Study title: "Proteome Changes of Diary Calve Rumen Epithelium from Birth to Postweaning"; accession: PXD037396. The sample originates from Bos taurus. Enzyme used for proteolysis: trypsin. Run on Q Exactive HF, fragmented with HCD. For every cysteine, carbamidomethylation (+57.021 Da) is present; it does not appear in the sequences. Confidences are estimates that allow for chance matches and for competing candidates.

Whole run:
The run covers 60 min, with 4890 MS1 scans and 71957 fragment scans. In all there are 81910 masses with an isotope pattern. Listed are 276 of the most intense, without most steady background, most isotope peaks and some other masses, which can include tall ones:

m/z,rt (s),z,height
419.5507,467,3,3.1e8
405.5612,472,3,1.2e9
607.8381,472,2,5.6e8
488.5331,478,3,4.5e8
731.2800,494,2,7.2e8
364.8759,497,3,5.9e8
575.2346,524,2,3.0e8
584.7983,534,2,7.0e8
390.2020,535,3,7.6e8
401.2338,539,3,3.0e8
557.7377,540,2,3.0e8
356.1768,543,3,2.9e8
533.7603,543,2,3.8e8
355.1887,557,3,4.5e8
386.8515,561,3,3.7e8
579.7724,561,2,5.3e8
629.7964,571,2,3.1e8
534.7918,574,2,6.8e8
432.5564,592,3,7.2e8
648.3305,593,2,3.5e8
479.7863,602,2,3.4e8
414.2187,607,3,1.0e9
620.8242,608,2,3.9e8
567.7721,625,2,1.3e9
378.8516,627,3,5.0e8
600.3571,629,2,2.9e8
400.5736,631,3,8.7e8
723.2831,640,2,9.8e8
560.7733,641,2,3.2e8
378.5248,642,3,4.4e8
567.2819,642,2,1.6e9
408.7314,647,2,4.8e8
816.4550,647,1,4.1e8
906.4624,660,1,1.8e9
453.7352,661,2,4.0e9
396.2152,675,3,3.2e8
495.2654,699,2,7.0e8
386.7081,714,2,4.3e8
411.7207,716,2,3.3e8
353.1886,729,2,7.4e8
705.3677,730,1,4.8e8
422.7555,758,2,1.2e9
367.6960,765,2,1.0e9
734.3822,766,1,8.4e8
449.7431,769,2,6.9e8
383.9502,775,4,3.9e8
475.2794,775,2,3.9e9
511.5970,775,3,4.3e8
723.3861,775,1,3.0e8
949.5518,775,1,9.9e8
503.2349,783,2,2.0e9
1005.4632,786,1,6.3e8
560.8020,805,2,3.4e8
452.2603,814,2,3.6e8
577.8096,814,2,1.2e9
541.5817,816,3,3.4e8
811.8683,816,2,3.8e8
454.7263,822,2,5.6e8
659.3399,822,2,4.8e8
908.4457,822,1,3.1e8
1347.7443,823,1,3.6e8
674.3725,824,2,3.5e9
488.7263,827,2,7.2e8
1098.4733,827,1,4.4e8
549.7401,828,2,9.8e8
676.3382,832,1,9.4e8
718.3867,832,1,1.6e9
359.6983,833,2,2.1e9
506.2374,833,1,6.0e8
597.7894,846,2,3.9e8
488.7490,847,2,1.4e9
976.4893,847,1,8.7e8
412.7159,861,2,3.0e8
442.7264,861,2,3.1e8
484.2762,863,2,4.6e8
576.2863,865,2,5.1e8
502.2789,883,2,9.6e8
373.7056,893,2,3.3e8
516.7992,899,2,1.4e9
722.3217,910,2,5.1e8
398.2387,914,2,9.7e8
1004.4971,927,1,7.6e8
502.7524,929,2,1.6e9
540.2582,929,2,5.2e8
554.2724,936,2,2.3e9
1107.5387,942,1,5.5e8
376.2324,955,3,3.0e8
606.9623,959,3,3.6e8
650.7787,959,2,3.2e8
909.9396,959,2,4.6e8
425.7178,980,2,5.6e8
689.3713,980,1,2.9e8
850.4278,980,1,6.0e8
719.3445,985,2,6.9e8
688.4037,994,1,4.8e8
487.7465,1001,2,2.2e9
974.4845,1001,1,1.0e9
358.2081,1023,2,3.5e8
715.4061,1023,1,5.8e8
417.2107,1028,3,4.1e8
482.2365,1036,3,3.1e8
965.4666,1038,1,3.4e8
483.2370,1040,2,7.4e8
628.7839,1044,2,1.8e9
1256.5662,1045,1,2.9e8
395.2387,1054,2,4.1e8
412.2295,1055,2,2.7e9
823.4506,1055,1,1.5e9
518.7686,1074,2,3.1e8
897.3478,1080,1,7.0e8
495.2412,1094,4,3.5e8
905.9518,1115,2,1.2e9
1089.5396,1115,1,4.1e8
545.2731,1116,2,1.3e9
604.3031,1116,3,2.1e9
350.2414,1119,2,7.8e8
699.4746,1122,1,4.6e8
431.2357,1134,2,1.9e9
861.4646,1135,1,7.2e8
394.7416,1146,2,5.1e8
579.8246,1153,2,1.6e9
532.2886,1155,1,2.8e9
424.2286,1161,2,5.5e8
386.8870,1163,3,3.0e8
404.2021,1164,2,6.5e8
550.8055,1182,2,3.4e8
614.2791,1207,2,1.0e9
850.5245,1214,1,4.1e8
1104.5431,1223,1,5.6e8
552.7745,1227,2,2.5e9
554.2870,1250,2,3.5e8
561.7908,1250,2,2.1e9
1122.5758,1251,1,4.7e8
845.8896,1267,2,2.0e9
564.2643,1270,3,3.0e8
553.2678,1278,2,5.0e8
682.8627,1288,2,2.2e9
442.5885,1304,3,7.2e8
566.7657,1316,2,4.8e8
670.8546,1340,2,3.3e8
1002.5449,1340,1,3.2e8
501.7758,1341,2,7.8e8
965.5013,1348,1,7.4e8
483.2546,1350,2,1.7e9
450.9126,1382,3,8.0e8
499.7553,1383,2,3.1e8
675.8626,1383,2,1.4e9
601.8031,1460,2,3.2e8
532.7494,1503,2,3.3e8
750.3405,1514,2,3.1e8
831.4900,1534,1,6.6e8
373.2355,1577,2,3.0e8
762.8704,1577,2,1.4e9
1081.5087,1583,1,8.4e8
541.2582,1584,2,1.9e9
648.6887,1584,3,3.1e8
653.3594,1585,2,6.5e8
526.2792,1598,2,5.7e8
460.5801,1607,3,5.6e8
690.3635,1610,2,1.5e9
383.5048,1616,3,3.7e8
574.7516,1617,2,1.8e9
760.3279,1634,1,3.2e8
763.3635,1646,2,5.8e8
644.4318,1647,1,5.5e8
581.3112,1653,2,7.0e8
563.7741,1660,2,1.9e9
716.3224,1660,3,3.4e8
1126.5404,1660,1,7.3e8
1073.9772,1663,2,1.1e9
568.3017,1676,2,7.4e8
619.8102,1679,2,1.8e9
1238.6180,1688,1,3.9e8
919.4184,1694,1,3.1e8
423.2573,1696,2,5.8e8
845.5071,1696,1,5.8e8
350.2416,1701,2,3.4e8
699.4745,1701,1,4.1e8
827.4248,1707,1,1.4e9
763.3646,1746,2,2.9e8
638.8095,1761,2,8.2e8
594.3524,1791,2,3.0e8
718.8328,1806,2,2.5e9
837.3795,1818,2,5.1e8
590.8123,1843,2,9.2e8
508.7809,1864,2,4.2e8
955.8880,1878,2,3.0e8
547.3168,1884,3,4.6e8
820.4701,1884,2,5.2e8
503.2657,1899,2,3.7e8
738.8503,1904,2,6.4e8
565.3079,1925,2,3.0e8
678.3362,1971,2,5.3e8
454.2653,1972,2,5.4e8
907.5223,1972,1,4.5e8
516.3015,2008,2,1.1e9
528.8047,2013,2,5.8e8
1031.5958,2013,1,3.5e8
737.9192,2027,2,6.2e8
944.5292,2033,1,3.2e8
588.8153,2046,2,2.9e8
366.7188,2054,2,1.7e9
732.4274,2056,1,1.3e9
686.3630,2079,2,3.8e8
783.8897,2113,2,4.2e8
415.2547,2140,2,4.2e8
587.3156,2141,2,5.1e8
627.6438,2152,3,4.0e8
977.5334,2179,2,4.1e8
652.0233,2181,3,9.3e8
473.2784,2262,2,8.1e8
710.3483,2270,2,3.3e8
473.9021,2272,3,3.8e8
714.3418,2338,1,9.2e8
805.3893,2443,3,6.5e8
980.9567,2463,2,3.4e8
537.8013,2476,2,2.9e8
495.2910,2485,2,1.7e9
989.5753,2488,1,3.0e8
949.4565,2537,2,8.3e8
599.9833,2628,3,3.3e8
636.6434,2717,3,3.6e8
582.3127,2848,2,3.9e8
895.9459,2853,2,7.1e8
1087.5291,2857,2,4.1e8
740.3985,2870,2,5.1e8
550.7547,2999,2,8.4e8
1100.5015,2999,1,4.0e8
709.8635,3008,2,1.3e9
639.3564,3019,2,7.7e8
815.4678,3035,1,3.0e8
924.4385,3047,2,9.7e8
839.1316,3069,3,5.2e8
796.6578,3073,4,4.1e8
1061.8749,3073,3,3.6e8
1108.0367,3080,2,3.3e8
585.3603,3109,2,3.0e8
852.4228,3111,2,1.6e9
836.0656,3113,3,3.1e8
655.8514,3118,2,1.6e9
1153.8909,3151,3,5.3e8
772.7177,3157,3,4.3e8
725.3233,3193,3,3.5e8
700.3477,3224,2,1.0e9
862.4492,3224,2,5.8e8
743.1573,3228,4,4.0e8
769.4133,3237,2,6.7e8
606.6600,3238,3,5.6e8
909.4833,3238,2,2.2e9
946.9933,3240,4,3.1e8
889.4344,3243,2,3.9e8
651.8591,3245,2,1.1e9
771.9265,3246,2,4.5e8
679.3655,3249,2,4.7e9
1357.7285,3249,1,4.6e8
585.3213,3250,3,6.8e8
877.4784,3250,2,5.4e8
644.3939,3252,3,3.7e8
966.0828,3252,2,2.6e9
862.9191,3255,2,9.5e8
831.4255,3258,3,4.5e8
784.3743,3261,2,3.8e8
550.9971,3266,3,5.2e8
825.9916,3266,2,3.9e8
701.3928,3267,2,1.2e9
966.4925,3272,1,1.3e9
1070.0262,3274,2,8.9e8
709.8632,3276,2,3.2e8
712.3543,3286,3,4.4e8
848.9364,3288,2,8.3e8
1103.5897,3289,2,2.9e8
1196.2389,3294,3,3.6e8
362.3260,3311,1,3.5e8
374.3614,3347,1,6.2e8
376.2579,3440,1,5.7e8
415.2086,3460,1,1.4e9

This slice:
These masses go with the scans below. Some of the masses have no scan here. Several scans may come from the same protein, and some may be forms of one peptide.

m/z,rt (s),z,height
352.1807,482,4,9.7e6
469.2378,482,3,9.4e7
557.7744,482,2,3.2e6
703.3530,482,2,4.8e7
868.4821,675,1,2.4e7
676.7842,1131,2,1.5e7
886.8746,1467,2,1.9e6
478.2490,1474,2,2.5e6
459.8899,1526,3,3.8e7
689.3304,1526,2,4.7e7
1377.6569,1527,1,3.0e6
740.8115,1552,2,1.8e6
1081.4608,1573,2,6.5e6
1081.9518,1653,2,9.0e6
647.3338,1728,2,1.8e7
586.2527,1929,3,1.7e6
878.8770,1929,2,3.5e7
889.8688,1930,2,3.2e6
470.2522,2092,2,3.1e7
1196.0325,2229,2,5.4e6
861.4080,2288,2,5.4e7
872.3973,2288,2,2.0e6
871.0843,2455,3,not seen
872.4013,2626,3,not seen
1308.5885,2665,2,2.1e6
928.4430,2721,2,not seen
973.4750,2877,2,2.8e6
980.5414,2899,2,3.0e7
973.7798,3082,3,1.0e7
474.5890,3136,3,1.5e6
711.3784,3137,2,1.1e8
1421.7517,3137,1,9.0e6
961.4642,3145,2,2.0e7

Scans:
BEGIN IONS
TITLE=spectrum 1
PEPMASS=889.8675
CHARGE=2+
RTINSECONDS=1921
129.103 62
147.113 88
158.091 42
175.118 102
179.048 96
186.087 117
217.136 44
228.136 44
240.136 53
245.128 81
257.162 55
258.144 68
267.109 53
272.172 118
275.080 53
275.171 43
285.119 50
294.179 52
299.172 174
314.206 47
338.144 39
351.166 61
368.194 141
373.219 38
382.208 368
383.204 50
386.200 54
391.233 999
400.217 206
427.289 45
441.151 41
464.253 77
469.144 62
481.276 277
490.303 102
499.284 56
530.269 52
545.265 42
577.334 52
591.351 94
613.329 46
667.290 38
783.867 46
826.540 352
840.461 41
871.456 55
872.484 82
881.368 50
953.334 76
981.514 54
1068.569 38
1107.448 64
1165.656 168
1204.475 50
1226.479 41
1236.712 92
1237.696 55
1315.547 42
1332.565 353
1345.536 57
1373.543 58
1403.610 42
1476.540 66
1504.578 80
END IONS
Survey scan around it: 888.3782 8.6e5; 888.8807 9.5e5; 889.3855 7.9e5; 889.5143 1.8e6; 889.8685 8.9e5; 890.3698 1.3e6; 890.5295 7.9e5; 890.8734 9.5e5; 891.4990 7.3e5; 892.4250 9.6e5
Ion assignments: y1-H2O at 129.103; y1 at 147.113; y2-H2O at 257.162; y2-NH3 at 258.144; b3 at 275.080; y2 at 275.171; prec-NH3 2+ at 881.368; b11 at 953.334; y9 at 1107.448; y12-NH3 at 1315.547; y12 at 1332.565; b14 at 1373.543; y13 at 1403.610; b15 at 1504.578
Ranked matches:
* GGCTAPGAGSDICFMQK, carrying a sodium ion in place of a proton (+21.982 Da) at an undetermined site (high)
Protein: a variant or close relative of Plakophilin-1 (PKP1, Q28161)

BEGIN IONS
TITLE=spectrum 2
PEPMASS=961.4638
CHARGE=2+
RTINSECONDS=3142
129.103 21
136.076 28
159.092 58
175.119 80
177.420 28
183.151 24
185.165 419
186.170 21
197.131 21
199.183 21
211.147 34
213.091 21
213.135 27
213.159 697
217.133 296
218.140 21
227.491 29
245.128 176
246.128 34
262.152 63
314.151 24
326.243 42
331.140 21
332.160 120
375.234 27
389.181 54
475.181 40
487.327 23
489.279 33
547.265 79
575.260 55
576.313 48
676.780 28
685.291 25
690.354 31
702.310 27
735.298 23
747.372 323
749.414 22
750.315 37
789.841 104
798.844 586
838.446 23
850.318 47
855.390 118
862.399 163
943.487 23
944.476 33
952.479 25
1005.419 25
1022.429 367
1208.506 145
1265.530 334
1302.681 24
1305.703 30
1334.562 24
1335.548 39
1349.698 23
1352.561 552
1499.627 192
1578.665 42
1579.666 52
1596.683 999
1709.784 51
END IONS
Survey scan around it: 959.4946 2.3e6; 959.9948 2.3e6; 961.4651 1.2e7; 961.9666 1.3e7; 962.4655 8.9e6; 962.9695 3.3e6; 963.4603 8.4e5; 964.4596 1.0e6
Ion assignments: W immonium at 159.092; y1 at 175.119; a2 at 185.165; a2 iso1 at 186.170; b2 at 213.159; internal-PF-CO at 217.133; internal-PF at 245.128; y2 at 262.152; internal-PFS-H2O at 314.151; b3 at 326.243; internal-SGW at 331.140; internal-PFS at 332.160; y3 at 375.234; internal-PFSG at 389.181; y4 at 489.279; internal-PFSGW at 575.260; y5 at 576.313; y12 2+ at 676.780; y6 at 690.354; y7 at 747.372; y13 2+ at 750.315; y14-H2O 2+ at 789.841; y14 2+ at 798.844; y15 2+ at 855.390; y8 at 862.399; y9 at 1022.429; y10 at 1208.506; y11 at 1265.530; y12-H2O at 1334.562; y12-NH3 at 1335.548; y12 at 1352.561; y13 at 1499.627; y14-H2O at 1578.665; y14-NH3 at 1579.666; y14 at 1596.683; y15 at 1709.784
Ranked matches:
* VIIPFSGWCDGNSNLSR (very high)
Protein: Plakophilin-1 (PKP1, Q28161)

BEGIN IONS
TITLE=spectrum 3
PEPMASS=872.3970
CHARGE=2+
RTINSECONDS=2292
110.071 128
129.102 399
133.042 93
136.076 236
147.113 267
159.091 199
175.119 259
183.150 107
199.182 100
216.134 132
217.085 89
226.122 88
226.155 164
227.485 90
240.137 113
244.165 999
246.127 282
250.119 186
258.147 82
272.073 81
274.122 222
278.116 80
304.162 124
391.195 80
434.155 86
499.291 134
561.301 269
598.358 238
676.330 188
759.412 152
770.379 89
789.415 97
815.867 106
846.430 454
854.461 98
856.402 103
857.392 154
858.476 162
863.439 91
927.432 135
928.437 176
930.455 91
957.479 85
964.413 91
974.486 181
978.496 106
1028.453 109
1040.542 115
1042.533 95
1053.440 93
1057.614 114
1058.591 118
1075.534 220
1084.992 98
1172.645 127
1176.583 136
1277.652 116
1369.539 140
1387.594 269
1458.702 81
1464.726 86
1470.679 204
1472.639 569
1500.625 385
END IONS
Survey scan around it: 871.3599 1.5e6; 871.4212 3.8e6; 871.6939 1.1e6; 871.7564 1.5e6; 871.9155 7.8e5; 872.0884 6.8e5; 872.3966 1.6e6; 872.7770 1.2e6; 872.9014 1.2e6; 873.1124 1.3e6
Ion assignments: y1-H2O at 129.102; C(cam) immonium at 133.042; y1 at 147.113; y2-H2O at 226.155; y2 at 244.165; a2 at 246.127; internal-SGL at 258.147; b2 at 274.122; b12-H2O at 1369.539; y13 at 1470.679; a13 at 1472.639; b13 at 1500.625
Ranked matches:
* ICSEDIECSGLTIPK plus a sodium ion in place of a proton (+21.982 Da), site not determined (low)
Protein: Plakophilin-1 (PKP1, Q28161), if the peptide is right

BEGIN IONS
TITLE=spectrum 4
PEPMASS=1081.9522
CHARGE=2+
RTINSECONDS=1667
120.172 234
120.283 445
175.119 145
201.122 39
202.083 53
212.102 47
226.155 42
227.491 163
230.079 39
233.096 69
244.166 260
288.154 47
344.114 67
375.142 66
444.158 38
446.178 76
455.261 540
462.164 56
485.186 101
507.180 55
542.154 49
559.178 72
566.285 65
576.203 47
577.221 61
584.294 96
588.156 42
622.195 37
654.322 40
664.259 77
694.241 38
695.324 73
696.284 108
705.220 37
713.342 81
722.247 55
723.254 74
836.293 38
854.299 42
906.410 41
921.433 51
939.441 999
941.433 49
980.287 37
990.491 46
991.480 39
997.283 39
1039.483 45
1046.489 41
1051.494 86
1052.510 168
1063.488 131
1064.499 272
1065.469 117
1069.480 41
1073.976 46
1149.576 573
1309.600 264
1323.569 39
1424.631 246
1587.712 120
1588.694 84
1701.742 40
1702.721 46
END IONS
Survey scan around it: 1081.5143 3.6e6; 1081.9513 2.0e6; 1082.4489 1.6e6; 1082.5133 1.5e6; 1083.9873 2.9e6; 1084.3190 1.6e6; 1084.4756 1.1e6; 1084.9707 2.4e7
Ion assignments: internal-N[+0.9840]N-CO at 202.083; internal-PN at 212.102; y2-H2O at 226.155; internal-N[+0.9840]N at 230.079; b2 at 233.096; y2 at 244.166; b4-H2O at 444.158; y4 at 455.261; b4 at 462.164; internal-PEEE at 485.186; internal-N[+0.9840]NNY at 507.180; b5-NH3 at 559.178; y5-H2O at 566.285; b5 at 576.203; y5 at 584.294; y6-H2O at 695.324; internal-PEEEPN at 696.284; y6 at 713.342; b6-NH3 at 722.247; b7-H2O at 836.293; b7 at 854.299; y8-H2O at 921.433; y8 at 939.441; b8-NH3 at 997.283; y9 at 1052.510; y10 at 1149.576; y11 at 1309.600; y12 at 1424.631; y13 at 1587.712; y14 at 1701.742
Ranked matches:
* MTN[+0.9840]NNYDCPLPEEEPNPK (low)
* MTNN[+0.9840]NYDCPLPEEEPNPK (low)
Protein: Plakophilin-1 (PKP1, Q28161)

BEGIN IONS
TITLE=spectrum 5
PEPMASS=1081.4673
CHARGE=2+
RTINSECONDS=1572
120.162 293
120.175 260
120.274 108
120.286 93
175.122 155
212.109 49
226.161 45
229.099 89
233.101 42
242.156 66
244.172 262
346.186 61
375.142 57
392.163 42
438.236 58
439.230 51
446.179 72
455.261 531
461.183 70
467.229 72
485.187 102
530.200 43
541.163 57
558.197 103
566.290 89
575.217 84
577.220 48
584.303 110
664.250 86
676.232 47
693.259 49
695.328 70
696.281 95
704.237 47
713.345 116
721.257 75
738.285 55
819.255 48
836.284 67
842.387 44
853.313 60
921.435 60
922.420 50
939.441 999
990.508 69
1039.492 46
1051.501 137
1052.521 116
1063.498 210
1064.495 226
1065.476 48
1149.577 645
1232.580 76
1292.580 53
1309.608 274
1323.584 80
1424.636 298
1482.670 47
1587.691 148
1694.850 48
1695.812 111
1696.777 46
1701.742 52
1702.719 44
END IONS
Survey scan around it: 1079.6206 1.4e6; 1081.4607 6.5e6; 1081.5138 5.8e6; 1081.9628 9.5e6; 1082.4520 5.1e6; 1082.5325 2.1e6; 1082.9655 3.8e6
Ion assignments: y4-NH3 at 438.236; y4 at 455.261; b4 at 461.183; internal-PEEE at 485.187; b5-NH3 at 558.197; y5-H2O at 566.290; b5 at 575.217; y5 at 584.303; y6-H2O at 695.328; internal-PEEEPN at 696.281; y6 at 713.345; b6-NH3 at 721.257; b6 at 738.285; b7-NH3 at 836.284; y7 at 842.387; b7 at 853.313; y8-H2O at 921.435; y8-NH3 at 922.420; y8 at 939.441; y9 at 1052.521; y10 at 1149.577; y11-NH3 at 1292.580; y11 at 1309.608; y12 at 1424.636; y13 at 1587.691; y14 at 1701.742
Ranked matches:
* MTNNNYDCPLPEEEPNPK (very high)
Protein: Plakophilin-1 (PKP1, Q28161)

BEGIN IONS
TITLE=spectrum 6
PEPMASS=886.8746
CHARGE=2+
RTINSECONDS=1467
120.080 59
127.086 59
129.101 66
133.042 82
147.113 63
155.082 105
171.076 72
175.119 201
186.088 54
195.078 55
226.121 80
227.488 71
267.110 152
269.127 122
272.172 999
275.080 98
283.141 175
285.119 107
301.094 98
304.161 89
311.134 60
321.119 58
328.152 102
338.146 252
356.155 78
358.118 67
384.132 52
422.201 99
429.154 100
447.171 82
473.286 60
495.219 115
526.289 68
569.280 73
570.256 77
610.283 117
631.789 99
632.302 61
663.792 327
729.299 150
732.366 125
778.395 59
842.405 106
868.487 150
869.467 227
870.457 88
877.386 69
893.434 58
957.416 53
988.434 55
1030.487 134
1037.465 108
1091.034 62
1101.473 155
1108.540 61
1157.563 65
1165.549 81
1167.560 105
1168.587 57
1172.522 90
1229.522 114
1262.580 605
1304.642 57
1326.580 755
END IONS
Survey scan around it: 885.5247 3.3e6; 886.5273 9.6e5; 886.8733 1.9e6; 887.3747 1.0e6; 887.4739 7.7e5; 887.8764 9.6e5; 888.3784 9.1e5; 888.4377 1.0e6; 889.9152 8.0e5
Relative to scan 1, the neutral mass is about 5.99 Da lighter. Recurring here: that scan's b3 and y1. Moved by the same mass: that scan's y9 to 1101.473, y12 to 1326.580.
Ion assignments: F immonium at 120.080; y1-H2O at 129.101; C(cam) immonium at 133.042; y1 at 147.113; internal-GAG at 186.088; internal-APG at 226.121; b3 at 275.080; internal-PGAG at 283.141; b4-H2O at 358.118; y3 at 422.201; b5-H2O at 429.154; b5 at 447.171; y4 at 569.280; y12 2+ at 663.792; b9 at 729.299; y6-CH4SO at 778.395; y6 at 842.405; y7 at 957.416; y9-CH4SO at 1037.465; y9 at 1101.473; y10 at 1172.522; y11 at 1229.522; y12-CH4SO at 1262.580; y12 at 1326.580
Ranked matches:
* GGCTAPGAGSDICFM[+15.9949]QK (very high)
Protein: a variant or close relative of Plakophilin-1 (PKP1, Q28161)

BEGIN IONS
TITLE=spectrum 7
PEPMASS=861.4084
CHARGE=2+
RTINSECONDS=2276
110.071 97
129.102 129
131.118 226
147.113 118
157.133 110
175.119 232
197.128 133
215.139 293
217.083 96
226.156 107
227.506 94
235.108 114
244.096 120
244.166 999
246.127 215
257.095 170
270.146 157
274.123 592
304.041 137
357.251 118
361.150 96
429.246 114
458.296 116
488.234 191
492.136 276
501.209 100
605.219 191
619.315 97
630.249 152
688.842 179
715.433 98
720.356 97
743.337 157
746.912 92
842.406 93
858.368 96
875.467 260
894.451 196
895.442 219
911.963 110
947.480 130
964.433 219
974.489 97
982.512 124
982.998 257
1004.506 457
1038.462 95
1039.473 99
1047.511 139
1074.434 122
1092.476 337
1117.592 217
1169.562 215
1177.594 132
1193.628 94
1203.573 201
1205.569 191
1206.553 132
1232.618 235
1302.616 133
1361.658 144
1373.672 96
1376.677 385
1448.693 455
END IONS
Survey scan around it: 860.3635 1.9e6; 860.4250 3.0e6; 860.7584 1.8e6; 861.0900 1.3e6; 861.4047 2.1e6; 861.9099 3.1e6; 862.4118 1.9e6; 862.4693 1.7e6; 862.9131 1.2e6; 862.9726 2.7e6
Ion assignments: y1-H2O at 129.102; y1 at 147.113; y2-H2O at 226.156; y2 at 244.166; a2 at 246.127; b2 at 274.123; y3 at 357.251; b3 at 361.150; y4 at 458.296; internal-CSED at 492.136; b5 at 605.219; y7 at 715.433; y8 at 875.467; y9 at 1004.506; y10 at 1117.592; y11 at 1232.618; y12 at 1361.658; y13 at 1448.693
Ranked matches:
* ICSEDIECSGLTIPK (very high)
Protein: Plakophilin-1 (PKP1, Q28161)

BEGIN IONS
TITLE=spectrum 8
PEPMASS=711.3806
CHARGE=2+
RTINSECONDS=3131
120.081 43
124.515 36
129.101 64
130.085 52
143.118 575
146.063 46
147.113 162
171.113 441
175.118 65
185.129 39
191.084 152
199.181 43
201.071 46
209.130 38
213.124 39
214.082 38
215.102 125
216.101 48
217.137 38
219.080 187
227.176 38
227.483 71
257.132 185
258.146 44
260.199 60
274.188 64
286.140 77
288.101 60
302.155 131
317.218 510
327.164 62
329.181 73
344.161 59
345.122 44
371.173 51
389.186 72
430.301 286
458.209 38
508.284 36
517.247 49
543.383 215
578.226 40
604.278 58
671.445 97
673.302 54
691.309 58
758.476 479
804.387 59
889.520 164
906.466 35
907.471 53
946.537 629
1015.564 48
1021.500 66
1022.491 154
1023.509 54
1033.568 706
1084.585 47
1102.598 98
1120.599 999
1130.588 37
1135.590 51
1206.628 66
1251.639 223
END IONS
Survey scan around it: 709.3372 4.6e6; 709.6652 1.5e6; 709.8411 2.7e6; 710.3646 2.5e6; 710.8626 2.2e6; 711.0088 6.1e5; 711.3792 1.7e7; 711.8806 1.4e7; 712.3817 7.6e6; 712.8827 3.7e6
Ion assignments: y1-H2O at 129.101; y1-NH3 at 130.085; a2 at 143.118; y1 at 147.113; b2 at 171.113; internal-MS-CO at 191.084; internal-LI-CO at 199.181; internal-MS-H2O at 201.071; internal-MS at 219.080; internal-LI at 227.176; y2 at 260.199; b3 at 302.155; y3 at 317.218; internal-SQL at 329.181; b4-H2O at 371.173; b4 at 389.186; y4 at 430.301; b5-H2O at 458.209; y10-H2O 2+ at 508.284; y5 at 543.383; y6 at 671.445; y7 at 758.476; y8 at 889.520; y9 at 946.537; y10-H2O at 1015.564; y10 at 1033.568; y11-H2O at 1102.598; y11 at 1120.599; y12 at 1251.639
Ranked matches:
* GLMSSGMSQLIGLK (very high)
Protein: Plakophilin-1 (PKP1, Q28161)

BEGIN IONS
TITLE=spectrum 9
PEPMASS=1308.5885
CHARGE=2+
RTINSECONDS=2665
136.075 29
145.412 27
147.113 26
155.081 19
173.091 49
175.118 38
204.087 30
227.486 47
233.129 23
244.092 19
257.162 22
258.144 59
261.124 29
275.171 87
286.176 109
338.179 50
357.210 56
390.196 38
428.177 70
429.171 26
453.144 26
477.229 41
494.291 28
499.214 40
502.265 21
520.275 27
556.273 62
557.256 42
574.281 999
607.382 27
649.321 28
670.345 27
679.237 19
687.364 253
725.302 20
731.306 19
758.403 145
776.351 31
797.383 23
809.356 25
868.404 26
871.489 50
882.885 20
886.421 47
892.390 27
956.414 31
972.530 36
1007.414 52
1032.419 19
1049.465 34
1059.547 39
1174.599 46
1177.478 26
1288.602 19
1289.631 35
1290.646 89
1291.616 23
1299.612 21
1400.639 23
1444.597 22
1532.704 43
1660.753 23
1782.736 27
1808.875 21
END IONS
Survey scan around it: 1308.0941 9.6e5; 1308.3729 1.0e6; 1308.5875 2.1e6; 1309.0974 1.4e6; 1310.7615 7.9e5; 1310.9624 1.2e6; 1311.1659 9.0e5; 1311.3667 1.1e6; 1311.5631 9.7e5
Ion assignments: Y immonium at 136.075; y1 at 147.113; b2-H2O at 155.081; b2 at 173.091; internal-QD at 244.092; y2-H2O at 257.162; y2-NH3 at 258.144; y2 at 275.171; b3 at 286.176; b4 at 357.210; y3 at 390.196; internal-PSDQ at 428.177; internal-YEC at 453.144; y4 at 477.229; b5-H2O at 502.265; b5 at 520.275; y5-H2O at 556.273; y5-NH3 at 557.256; y5 at 574.281; b6 at 649.321; y6-NH3 at 670.345; y6 at 687.364; y7 at 758.403; b7 at 809.356; y8 at 871.489; b8 at 956.414; y9 at 972.530; y10 at 1059.547; y11 at 1174.599; y12 at 1289.631; y13-NH3 at 1400.639; y14 at 1532.704; y15 at 1660.753
Ranked matches:
* TALAYECFQDQDN[+0.9840]STLALPSDQK (high)
Protein: Plakophilin-1 (PKP1, Q28161)

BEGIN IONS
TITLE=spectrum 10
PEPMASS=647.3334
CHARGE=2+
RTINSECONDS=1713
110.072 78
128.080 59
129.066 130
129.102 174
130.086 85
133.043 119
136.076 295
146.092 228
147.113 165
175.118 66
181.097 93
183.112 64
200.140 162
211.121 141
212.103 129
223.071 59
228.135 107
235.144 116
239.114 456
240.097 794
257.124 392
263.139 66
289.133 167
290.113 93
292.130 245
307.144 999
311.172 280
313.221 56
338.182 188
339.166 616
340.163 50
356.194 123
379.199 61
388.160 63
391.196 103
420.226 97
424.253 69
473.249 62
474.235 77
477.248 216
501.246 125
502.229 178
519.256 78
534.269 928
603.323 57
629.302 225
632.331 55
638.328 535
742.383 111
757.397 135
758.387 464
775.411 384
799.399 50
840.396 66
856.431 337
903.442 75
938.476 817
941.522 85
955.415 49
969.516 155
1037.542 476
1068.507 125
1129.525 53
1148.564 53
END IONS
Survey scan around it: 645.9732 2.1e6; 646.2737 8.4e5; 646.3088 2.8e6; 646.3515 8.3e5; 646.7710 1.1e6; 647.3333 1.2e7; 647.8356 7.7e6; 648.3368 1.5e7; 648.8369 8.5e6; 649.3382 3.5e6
Ion assignments: y1-H2O at 129.102; y1-NH3 at 130.086; C(cam) immonium at 133.043; Y immonium at 136.076; y1 at 147.113; internal-QV-CO at 200.140; internal-QV at 228.135; internal-VY-CO at 235.144; b2-H2O at 239.114; b2-NH3 at 240.097; b2 at 257.124; internal-VY at 263.139; y2-H2O at 289.133; y2-NH3 at 290.113; internal-YQ at 292.130; y2 at 307.144; b3-H2O at 338.182; b3-NH3 at 339.166; b3 at 356.194; internal-QVY at 391.196; y3 at 420.226; y4 at 477.248; b4-H2O at 501.246; b4-NH3 at 502.229; b4 at 519.256; y5 at 534.269; b5-H2O at 629.302; prec-H2O 2+ at 638.328; b6-H2O at 742.383; y7-NH3 at 758.387; y7 at 775.411; b8-H2O at 856.431; y8 at 938.476; b9-H2O at 969.516; y9 at 1037.542
Ranked matches:
* QQVYQLGGICK (very high)
Protein: Plakophilin-1 (PKP1, Q28161)

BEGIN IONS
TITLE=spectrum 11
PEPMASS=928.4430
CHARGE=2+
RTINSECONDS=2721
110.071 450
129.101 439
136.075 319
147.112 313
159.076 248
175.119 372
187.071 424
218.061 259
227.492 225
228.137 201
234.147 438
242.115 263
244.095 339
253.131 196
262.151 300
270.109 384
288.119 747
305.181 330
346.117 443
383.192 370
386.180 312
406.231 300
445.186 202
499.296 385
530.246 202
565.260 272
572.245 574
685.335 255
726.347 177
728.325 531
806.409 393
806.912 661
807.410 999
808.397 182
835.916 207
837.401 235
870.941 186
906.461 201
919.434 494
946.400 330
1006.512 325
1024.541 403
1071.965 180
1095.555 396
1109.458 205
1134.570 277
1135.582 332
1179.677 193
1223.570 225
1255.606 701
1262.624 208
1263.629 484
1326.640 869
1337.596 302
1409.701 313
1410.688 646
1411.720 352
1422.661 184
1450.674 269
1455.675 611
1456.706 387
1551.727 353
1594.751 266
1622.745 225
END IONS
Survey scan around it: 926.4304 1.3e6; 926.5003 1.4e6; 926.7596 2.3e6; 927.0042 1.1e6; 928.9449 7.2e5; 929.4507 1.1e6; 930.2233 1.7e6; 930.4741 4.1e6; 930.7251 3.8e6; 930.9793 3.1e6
Ion assignments: no assignments
Ranked matches: no confident match

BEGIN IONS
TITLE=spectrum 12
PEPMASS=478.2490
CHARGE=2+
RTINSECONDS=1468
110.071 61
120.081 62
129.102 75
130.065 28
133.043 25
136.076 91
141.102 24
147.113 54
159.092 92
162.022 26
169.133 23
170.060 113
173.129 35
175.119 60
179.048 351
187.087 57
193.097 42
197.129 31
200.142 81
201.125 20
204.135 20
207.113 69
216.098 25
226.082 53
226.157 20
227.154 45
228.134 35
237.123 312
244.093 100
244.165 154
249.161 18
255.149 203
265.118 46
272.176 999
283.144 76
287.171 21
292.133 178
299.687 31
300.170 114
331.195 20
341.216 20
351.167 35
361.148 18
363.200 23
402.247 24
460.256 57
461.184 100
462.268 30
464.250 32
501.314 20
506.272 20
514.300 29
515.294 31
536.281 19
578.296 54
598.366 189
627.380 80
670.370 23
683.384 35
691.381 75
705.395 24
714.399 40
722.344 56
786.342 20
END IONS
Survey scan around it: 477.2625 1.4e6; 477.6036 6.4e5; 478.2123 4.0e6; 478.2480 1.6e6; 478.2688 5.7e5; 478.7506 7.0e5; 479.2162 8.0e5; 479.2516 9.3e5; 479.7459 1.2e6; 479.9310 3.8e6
Ion assignments: y1-H2O at 129.102; Y immonium at 136.076; y1 at 147.113; y2 at 204.135; a2 at 237.123; b2 at 265.118; y3-CH4SO at 287.171; y3 at 351.167; y4 at 464.250; y5-CH4SO at 514.300; y5 at 578.296; y6-CH4SO at 627.380; y6 at 691.381
Ranked matches:
* TYLNLM[+15.9949]GK (high)
Protein: Plakophilin-1 (PKP1, Q28161)

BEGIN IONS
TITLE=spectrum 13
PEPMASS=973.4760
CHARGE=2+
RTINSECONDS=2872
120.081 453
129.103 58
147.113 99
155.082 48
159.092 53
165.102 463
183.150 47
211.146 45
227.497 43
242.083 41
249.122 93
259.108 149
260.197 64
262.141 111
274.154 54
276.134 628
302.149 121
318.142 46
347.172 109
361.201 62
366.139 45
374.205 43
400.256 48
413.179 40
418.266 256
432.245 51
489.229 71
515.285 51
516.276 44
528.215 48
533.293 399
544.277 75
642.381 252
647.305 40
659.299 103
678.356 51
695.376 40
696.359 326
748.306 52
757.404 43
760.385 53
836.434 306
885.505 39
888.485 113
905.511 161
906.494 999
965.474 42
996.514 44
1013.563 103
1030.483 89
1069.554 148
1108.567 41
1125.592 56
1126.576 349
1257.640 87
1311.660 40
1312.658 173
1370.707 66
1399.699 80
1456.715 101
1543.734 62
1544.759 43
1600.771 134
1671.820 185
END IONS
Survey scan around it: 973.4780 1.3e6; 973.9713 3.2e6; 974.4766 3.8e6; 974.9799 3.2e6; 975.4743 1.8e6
Ion assignments: F immonium at 120.081; y1-H2O at 129.103; y1 at 147.113; W immonium at 159.092; b2-NH3 at 259.108; y2 at 260.197; b2 at 276.134; internal-GYP at 318.142; b3 at 347.172; internal-YPI at 374.205; y4-H2O at 400.256; y4 at 418.266; y5-NH3 at 515.285; y6 at 695.376; y8-NH3 at 888.485; y8 at 905.511; y10-NH3 at 1108.567; y10 at 1125.592
Ranked matches:
* FQAGSGSWGYPIYNGTLK (very high)
Protein: Plakophilin-1 (PKP1, Q28161)

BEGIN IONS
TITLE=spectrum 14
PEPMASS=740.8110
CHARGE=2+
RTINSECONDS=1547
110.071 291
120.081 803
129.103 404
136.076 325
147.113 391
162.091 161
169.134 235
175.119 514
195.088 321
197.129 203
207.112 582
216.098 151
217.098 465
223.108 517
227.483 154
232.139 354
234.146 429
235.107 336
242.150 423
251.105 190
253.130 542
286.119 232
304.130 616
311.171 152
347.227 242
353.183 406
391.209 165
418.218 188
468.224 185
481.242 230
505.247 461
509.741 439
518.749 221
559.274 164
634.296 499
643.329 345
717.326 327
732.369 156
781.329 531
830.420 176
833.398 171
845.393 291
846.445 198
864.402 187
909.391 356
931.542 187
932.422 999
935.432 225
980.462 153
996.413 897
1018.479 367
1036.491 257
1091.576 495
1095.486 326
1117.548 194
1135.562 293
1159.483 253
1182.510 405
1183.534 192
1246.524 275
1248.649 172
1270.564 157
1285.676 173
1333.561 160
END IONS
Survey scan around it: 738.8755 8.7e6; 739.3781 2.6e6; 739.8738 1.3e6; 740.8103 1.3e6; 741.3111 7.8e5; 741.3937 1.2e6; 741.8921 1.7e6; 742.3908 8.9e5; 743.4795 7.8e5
Ion assignments: F immonium at 120.081; Y immonium at 136.076; y1 at 175.119; a2 at 207.112; b2-H2O at 217.098; y2 at 232.139; b2 at 235.107; b3-H2O at 304.130; y3 at 418.218; y4 at 505.247; y5 at 634.296; y6 at 781.329; y7-CH4SO at 845.393; y7 at 909.391; y8-CH4SO at 932.422; y8 at 996.413; y9-CH4SO at 1095.486; y9 at 1159.483; y10-CH4SO at 1182.510; y10 at 1246.524; y11 at 1333.561
Ranked matches:
* FSSYSQM[+15.9949]ESWGR (very high)
Protein: Plakophilin-1 (PKP1, Q28161)

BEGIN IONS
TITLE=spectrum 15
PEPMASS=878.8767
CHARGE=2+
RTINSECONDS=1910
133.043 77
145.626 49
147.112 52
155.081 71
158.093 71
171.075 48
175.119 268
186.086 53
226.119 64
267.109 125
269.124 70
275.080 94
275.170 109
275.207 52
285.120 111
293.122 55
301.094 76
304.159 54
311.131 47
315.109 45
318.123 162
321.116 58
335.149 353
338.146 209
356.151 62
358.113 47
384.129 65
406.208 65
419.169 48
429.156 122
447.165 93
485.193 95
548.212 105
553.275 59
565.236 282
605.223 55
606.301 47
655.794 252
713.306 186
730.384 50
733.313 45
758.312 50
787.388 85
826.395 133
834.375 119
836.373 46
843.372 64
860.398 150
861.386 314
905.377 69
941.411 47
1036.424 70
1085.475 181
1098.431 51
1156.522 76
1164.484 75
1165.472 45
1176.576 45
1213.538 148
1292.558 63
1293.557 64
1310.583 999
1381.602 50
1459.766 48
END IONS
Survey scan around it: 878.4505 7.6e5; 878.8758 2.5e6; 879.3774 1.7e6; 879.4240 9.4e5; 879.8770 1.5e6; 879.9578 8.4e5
Against scan 6, this peptide measures about 16.00 Da lighter. The peaks in common include that scan's b3, b5 and y1. Shifted by that mass: that scan's y3 to 406.208, y4 to 553.275, y6 to 826.395, y7 to 941.411, y9 to 1085.475.
Ion assignments: C(cam) immonium at 133.043; y1 at 147.112; internal-PG at 155.081; internal-GAG at 186.086; internal-APG at 226.119; b3 at 275.080; y2 at 275.170; b4-H2O at 358.113; y3 at 406.208; a5 at 419.169; b5-H2O at 429.156; b5 at 447.165; internal-PGAGSD at 485.193; y4 at 553.275; y12 2+ at 655.794; y5 at 713.306; y14-NH3 2+ at 733.313; y6 at 826.395; y7 at 941.411; y9 at 1085.475; y10 at 1156.522; y11 at 1213.538; y12-H2O at 1292.558; y12-NH3 at 1293.557; y12 at 1310.583; y13 at 1381.602
Ranked matches:
* GGCTAPGAGSDICFMQK (very high)
Protein: a variant or close relative of Plakophilin-1 (PKP1, Q28161)

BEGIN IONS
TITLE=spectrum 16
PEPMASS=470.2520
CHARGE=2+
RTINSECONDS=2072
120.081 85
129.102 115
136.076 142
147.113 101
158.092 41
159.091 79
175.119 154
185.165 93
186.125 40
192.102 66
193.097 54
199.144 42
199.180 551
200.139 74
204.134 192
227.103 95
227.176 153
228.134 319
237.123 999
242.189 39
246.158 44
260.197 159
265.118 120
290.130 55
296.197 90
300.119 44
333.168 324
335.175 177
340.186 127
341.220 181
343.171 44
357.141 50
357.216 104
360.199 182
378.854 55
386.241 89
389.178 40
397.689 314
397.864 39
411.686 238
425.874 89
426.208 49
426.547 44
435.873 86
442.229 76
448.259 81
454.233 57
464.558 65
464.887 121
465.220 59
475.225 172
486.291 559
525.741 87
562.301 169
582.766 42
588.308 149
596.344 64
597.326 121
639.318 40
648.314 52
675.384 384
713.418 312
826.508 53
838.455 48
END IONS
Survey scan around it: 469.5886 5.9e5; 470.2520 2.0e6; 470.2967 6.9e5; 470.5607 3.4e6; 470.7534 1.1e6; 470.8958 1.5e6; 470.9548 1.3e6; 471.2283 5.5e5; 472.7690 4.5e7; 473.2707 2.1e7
Relative to scan 12, the neutral mass is about 15.99 Da lighter. Shared peaks include scan 12's b2, y1 and y2. Shifted by that mass: scan 12's y3 to 335.175, y4 to 448.259, y5 to 562.301, y6 to 675.384.
Ion assignments: y1-H2O at 129.102; Y immonium at 136.076; y1 at 147.113; y2-H2O at 186.125; y2 at 204.134; a2 at 237.123; b2 at 265.118; y3 at 335.175; internal-LNL at 341.220; y4 at 448.259; b4-NH3 at 475.225; y5 at 562.301; b5-NH3 at 588.308; y6 at 675.384; y7 at 838.455
Ranked matches:
* TYLNLMGK (very high)
Protein: Plakophilin-1 (PKP1, Q28161)

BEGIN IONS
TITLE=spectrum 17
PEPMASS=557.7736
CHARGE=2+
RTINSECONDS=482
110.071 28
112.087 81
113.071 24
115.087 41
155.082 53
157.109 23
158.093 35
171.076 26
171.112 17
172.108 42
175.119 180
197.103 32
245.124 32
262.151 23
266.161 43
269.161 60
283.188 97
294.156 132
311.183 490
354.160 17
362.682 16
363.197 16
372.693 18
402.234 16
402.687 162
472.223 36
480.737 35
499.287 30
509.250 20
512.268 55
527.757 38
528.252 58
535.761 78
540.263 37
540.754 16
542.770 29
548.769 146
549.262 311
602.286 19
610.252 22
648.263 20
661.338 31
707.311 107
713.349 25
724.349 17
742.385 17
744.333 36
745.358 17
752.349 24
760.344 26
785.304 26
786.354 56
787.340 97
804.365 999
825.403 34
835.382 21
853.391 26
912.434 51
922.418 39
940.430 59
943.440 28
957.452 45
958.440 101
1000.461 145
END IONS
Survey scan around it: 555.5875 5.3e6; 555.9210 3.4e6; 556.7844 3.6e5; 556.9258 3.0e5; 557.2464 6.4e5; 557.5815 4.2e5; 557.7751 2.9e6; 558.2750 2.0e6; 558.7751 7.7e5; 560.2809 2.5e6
Ion assignments: R-NH3 immonium at 112.087; b2 at 155.082; y1-H2O at 157.109; y1-NH3 at 158.093; y1 at 175.119; y2-NH3 at 245.124; y2 at 262.151; a3 at 283.188; b3-NH3 at 294.156; b3 at 311.183; y6 2+ at 354.160; y3 at 363.197; y7 2+ at 402.687; y8-NH3 2+ at 472.223; y8 2+ at 480.737; y9 2+ at 509.250; prec-H2O 2+ at 548.769; prec-NH3 2+ at 549.262; y6 at 707.311; b7 at 752.349; y7-H2O at 786.354; y7-NH3 at 787.340; y7 at 804.365; a8 at 825.403; b8-H2O at 835.382; b8 at 853.391; a9 at 912.434; b9-H2O at 922.418; b9 at 940.430; y8-NH3 at 943.440; y9-NH3 at 1000.461
Ranked matches:
* PGRPPSCTSR (very high)
Protein: Plakophilin-1 (PKP1, Q28161)

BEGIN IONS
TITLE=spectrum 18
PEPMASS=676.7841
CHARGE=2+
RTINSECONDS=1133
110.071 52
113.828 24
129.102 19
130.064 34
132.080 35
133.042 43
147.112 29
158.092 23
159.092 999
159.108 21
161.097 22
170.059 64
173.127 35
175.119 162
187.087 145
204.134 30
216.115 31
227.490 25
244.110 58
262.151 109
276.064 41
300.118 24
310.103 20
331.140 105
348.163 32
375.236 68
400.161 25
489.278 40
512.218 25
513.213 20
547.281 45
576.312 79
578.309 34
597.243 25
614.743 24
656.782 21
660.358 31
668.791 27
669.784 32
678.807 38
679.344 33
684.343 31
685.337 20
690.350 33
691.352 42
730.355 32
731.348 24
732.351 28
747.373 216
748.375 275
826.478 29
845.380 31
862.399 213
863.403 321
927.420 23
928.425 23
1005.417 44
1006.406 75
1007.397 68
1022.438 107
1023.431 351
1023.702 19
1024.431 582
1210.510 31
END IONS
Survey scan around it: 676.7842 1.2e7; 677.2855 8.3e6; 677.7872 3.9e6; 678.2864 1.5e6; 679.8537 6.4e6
Compared with scan 2, the neutral mass is about 569.36 Da lighter. Shared peaks include that scan's y2, y3, y4, y5, y6, y7, y8 and y9.
Ion assignments: C(cam) immonium at 133.042; y1-NH3 at 158.092; W immonium at 159.092; y1 at 175.119; internal-GW-CO at 216.115; internal-GW at 244.110; y2 at 262.151; internal-CD at 276.064; b3 at 331.140; y3 at 375.236; y4 at 489.278; y5 at 576.312; y6 at 690.350; y7-NH3 at 730.355; y7 at 747.373; y8-NH3 at 845.380; y8 at 862.399; y9-NH3 at 1005.417; y9 at 1022.438
Ranked matches:
* SGWCDGNSNLSR (very high)
Protein: Plakophilin-1 (PKP1, Q28161)

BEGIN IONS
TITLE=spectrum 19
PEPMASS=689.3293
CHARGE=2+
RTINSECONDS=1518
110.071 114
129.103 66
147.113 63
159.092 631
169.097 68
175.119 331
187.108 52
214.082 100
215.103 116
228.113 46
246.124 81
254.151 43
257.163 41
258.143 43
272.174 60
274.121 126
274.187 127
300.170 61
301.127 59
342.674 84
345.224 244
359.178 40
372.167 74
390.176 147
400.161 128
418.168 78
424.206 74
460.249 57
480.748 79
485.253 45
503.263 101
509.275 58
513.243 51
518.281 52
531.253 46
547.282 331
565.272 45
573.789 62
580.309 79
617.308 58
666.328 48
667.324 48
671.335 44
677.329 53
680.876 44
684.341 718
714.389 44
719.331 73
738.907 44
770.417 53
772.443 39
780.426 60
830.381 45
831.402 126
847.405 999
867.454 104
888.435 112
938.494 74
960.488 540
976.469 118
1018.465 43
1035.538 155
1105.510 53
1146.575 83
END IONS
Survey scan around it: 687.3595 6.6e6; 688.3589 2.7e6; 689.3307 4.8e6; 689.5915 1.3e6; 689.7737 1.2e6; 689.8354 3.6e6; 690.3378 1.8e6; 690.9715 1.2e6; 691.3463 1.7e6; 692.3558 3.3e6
Ion assignments: H immonium at 110.071; W immonium at 159.092; y1 at 175.119; b3-H2O at 214.082; internal-SW-CO at 246.124; y2-NH3 at 257.163; internal-WL-CO at 272.174; internal-SW at 274.121; y2 at 274.187; internal-WL at 300.170; internal-YH at 301.127; y6 2+ at 342.674; y3 at 345.224; a4 at 390.176; b4-H2O at 400.161; b4 at 418.168; y7 2+ at 424.206; y4 at 460.249; y8 2+ at 480.748; a5 at 503.263; b5-H2O at 513.243; b5 at 531.253; y5 at 547.282; y9-NH3 2+ at 565.272; y9 2+ at 573.789; y10 2+ at 617.308; y6-H2O at 666.328; y6 at 684.341; y7-NH3 at 830.381; y7 at 847.405; y8 at 960.488; y9 at 1146.575
Ranked matches:
* GSSWLYHSDAVR (very high)
Protein: Plakophilin-1 (PKP1, Q28161)
Probably mixed in: VDEPASSLAAYQK (2+, m/z 689.84): y1 at 147.113; b2 at 215.103; y4 at 509.275; y5 at 580.309; y7 at 780.426; y8 at 867.454; y9 at 938.494

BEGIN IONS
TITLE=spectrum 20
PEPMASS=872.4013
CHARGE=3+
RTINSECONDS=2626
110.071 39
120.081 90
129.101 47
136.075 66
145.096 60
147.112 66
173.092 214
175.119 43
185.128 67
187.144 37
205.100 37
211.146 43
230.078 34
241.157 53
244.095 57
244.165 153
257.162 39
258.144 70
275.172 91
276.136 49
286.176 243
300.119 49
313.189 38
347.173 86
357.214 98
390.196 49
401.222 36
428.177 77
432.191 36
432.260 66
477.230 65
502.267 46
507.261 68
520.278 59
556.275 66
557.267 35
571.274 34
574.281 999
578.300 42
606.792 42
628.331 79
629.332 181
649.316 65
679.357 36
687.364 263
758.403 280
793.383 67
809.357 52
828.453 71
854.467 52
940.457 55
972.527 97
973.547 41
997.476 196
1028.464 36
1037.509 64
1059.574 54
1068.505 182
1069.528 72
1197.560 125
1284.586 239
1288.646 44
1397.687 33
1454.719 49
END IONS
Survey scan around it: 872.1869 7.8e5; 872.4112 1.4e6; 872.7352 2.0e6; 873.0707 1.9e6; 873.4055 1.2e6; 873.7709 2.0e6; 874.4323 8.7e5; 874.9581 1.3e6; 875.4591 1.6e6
Relative to scan 9, the neutral mass is about 0.98 Da lighter. The peaks in common include that scan's y1, y2, y3, y4, y5, y6, y7 and y9. Shifted by that mass: scan 9's y12 to 1288.646.
Ion assignments: F immonium at 120.081; y1-H2O at 129.101; Y immonium at 136.075; a2 at 145.096; y1 at 147.112; b2 at 173.092; internal-AL at 185.128; internal-LP at 211.146; internal-DN at 230.078; y2-H2O at 257.162; y2-NH3 at 258.144; y2 at 275.172; internal-FQ at 276.136; b3 at 286.176; internal-PSD at 300.119; b4 at 357.214; y3 at 390.196; internal-PSDQ at 428.177; y4 at 477.230; b5-H2O at 502.267; b5 at 520.278; y5-H2O at 556.275; y5-NH3 at 557.267; y5 at 574.281; y11-H2O 2+ at 578.300; b6 at 649.316; y6 at 687.364; y7 at 758.403; b7 at 809.357; y8-NH3 at 854.467; y9 at 972.527; y10 at 1059.574; y12 at 1288.646
Ranked matches:
* TALAYECFQDQDNSTLALPSDQK (very high)
Protein: Plakophilin-1 (PKP1, Q28161)
Probably mixed in: AAFGLSEAGFNTACVTK (2+, m/z 872.42): b4 at 347.173; y4 at 507.261; y7 at 793.383; y8 at 940.457; y9 at 997.476; y11 at 1197.560; y12 at 1284.586

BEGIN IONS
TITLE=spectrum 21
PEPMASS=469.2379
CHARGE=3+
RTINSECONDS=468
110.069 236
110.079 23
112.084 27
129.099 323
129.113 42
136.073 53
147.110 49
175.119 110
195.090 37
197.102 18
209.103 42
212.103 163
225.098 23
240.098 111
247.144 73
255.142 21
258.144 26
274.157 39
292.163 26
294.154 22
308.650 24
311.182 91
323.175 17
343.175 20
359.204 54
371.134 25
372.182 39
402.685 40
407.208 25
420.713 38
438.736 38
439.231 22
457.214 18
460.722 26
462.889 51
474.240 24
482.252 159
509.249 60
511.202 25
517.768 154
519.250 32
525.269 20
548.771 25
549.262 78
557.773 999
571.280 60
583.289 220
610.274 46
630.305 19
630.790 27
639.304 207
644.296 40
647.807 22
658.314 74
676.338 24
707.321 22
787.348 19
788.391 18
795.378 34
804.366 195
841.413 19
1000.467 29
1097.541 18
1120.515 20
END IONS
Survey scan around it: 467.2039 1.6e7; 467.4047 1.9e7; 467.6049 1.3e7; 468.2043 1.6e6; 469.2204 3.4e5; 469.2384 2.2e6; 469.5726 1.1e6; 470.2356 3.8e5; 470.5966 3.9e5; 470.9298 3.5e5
Relative to scan 17, the neutral mass is about 291.16 Da heavier. The two peak together, so the shorter may have broken off the longer in the ion source. Recurring here: scan 17's y1, y6, y7, y7 2+ and y9 2+.
Ion assignments: R immonium at 129.113; y1 at 175.119; b2-H2O at 274.157; b2 at 292.163; internal-PGR at 311.182; y10 3+ at 372.182; y7 2+ at 402.685; y9 2+ at 509.249; y10-H2O 2+ at 548.771; y10-NH3 2+ at 549.262; y10 2+ at 557.773; y11-H2O 2+ at 630.305; y11-NH3 2+ at 630.790; y11 2+ at 639.304; y6 at 707.321; y7-NH3 at 787.348; y7 at 804.366; y9-NH3 at 1000.467
Ranked matches:
* KYPGRPPSCTSR (very high)
Protein: Plakophilin-1 (PKP1, Q28161)
Probably mixed in: HAAACVHSPDSPR (3+, m/z 468.88): b2 at 209.103; y3 at 359.204; y5 at 571.280; b6 at 610.274; y6 at 658.314; y7 at 795.378

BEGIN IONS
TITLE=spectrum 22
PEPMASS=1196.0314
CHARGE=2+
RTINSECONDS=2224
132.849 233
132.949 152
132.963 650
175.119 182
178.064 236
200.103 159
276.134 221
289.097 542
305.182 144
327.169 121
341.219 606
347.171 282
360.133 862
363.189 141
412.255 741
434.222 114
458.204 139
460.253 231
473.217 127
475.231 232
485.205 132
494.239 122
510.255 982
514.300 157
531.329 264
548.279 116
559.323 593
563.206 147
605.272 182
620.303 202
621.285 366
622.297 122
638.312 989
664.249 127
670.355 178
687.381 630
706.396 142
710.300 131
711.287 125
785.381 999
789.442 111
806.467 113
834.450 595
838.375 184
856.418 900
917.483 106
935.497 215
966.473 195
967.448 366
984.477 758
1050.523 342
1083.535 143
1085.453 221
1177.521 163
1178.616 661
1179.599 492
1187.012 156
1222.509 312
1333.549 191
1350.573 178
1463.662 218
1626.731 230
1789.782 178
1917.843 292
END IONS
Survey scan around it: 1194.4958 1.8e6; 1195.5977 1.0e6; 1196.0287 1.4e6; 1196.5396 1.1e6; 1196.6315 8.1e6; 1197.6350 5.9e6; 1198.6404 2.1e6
Ion assignments: b2 at 289.097; y3 at 305.182; b3 at 360.133; y4 at 434.222; b4 at 473.217; y9 at 1085.453; prec-NH3 2+ at 1187.012; y10 at 1222.509; y11-NH3 at 1333.549; y11 at 1350.573; y12 at 1463.662; y13 at 1626.731; y14 at 1789.782; y16 at 1917.843
Ranked matches:
* CQAIGAYYIQHTCFQDESAK with an M+1 precursor (very high)
Protein: Plakophilin-1 (PKP1, Q28161)

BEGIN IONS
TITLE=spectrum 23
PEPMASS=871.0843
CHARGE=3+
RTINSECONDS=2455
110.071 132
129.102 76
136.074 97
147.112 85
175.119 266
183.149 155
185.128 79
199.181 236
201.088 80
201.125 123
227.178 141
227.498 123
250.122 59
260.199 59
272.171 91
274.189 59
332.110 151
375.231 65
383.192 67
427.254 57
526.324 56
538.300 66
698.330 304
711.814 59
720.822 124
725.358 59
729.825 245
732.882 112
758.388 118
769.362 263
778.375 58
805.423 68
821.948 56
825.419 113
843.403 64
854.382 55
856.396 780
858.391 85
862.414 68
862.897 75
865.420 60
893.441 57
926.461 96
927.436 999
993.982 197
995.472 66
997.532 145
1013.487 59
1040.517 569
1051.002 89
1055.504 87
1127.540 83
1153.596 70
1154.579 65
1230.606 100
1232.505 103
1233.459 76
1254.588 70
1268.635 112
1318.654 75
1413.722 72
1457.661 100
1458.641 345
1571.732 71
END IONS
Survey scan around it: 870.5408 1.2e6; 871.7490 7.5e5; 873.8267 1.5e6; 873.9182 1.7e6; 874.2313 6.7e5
Ion assignments: H immonium at 110.071; Y immonium at 136.074; y1 at 175.119; internal-LA at 185.128; a2 at 199.181; internal-TV at 201.125; b2 at 227.178; y2 at 274.189; internal-SED at 332.110; y3 at 375.231; y4 at 538.300; y5 at 698.330; b14-H2O 2+ at 720.822; b14 2+ at 729.825; y6 at 769.362; b8 at 825.419; y15 2+ at 843.403; y7 at 856.396; prec-NH3 3+ at 865.420; b9 at 926.461; y8 at 927.436; b10-H2O at 995.472; b10 at 1013.487; y9 at 1040.517; b11 at 1127.540; y10 at 1153.596; y11 at 1268.635; b14 at 1458.641; b15 at 1571.732
Ranked matches:
* LLTSHTGN[+0.9840]TSNSEDILASACYTVR (high)
Protein: Plakophilin-1 (PKP1, Q28161)

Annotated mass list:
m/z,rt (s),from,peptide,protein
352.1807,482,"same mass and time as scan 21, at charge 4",KYPGRPPSCTSR,PKP1
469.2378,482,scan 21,KYPGRPPSCTSR,PKP1
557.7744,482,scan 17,PGRPPSCTSR,PKP1
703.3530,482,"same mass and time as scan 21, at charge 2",KYPGRPPSCTSR,PKP1
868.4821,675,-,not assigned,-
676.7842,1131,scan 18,SGWCDGNSNLSR,PKP1
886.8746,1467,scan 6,GGCTAPGAGSDICFM[+15.9949]QK,a variant or close relative of PKP1
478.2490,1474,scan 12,TYLNLM[+15.9949]GK,PKP1
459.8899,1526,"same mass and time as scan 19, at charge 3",GSSWLYHSDAVR,PKP1
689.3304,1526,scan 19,GSSWLYHSDAVR,PKP1
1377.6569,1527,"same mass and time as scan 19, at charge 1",GSSWLYHSDAVR,PKP1
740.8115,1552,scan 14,FSSYSQM[+15.9949]ESWGR,PKP1
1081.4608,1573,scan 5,MTNNNYDCPLPEEEPNPK,PKP1
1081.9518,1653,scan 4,MTN[+0.9840]NNYDCPLPEEEPNPK (site uncertain),PKP1
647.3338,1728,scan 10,QQVYQLGGICK,PKP1
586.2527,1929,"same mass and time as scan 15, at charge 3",GGCTAPGAGSDICFMQK,a variant or close relative of PKP1
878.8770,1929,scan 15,GGCTAPGAGSDICFMQK,a variant or close relative of PKP1
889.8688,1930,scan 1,GGCTAPGAGSDICFMQK with a sodium ion in place of a proton (+21.982 Da); the site is not settled,a variant or close relative of PKP1
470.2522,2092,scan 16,TYLNLMGK,PKP1
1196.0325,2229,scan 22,CQAIGAYYIQHTCFQDESAK with an M+1 precursor,PKP1
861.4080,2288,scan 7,ICSEDIECSGLTIPK,PKP1
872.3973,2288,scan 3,"ICSEDIECSGLTIPK, carrying a sodium ion in place of a proton (+21.982 Da) at an undetermined site (only a guess)","PKP1, if the peptide is right"
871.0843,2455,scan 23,LLTSHTGN[+0.9840]TSNSEDILASACYTVR,PKP1
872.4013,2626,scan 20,TALAYECFQDQDNSTLALPSDQK,PKP1
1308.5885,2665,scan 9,TALAYECFQDQDN[+0.9840]STLALPSDQK,PKP1
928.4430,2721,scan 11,not assigned,-
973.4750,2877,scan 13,FQAGSGSWGYPIYNGTLK,PKP1
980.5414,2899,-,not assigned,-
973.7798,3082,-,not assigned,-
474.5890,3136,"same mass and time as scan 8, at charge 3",GLMSSGMSQLIGLK,PKP1
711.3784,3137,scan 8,GLMSSGMSQLIGLK,PKP1
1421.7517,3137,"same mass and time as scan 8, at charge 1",GLMSSGMSQLIGLK,PKP1
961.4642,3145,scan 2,VIIPFSGWCDGNSNLSR,PKP1

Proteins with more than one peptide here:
- Scans 1, 2, 4, 5, 6, 7, 8, 9, 10, 12, 13, 14, 15, 16, 17, 18, 19, 20, 21, 22 and 23: 16 peptides of Plakophilin-1 (PKP1, Q28161) or of its close relatives. Scan 3 may belong here too.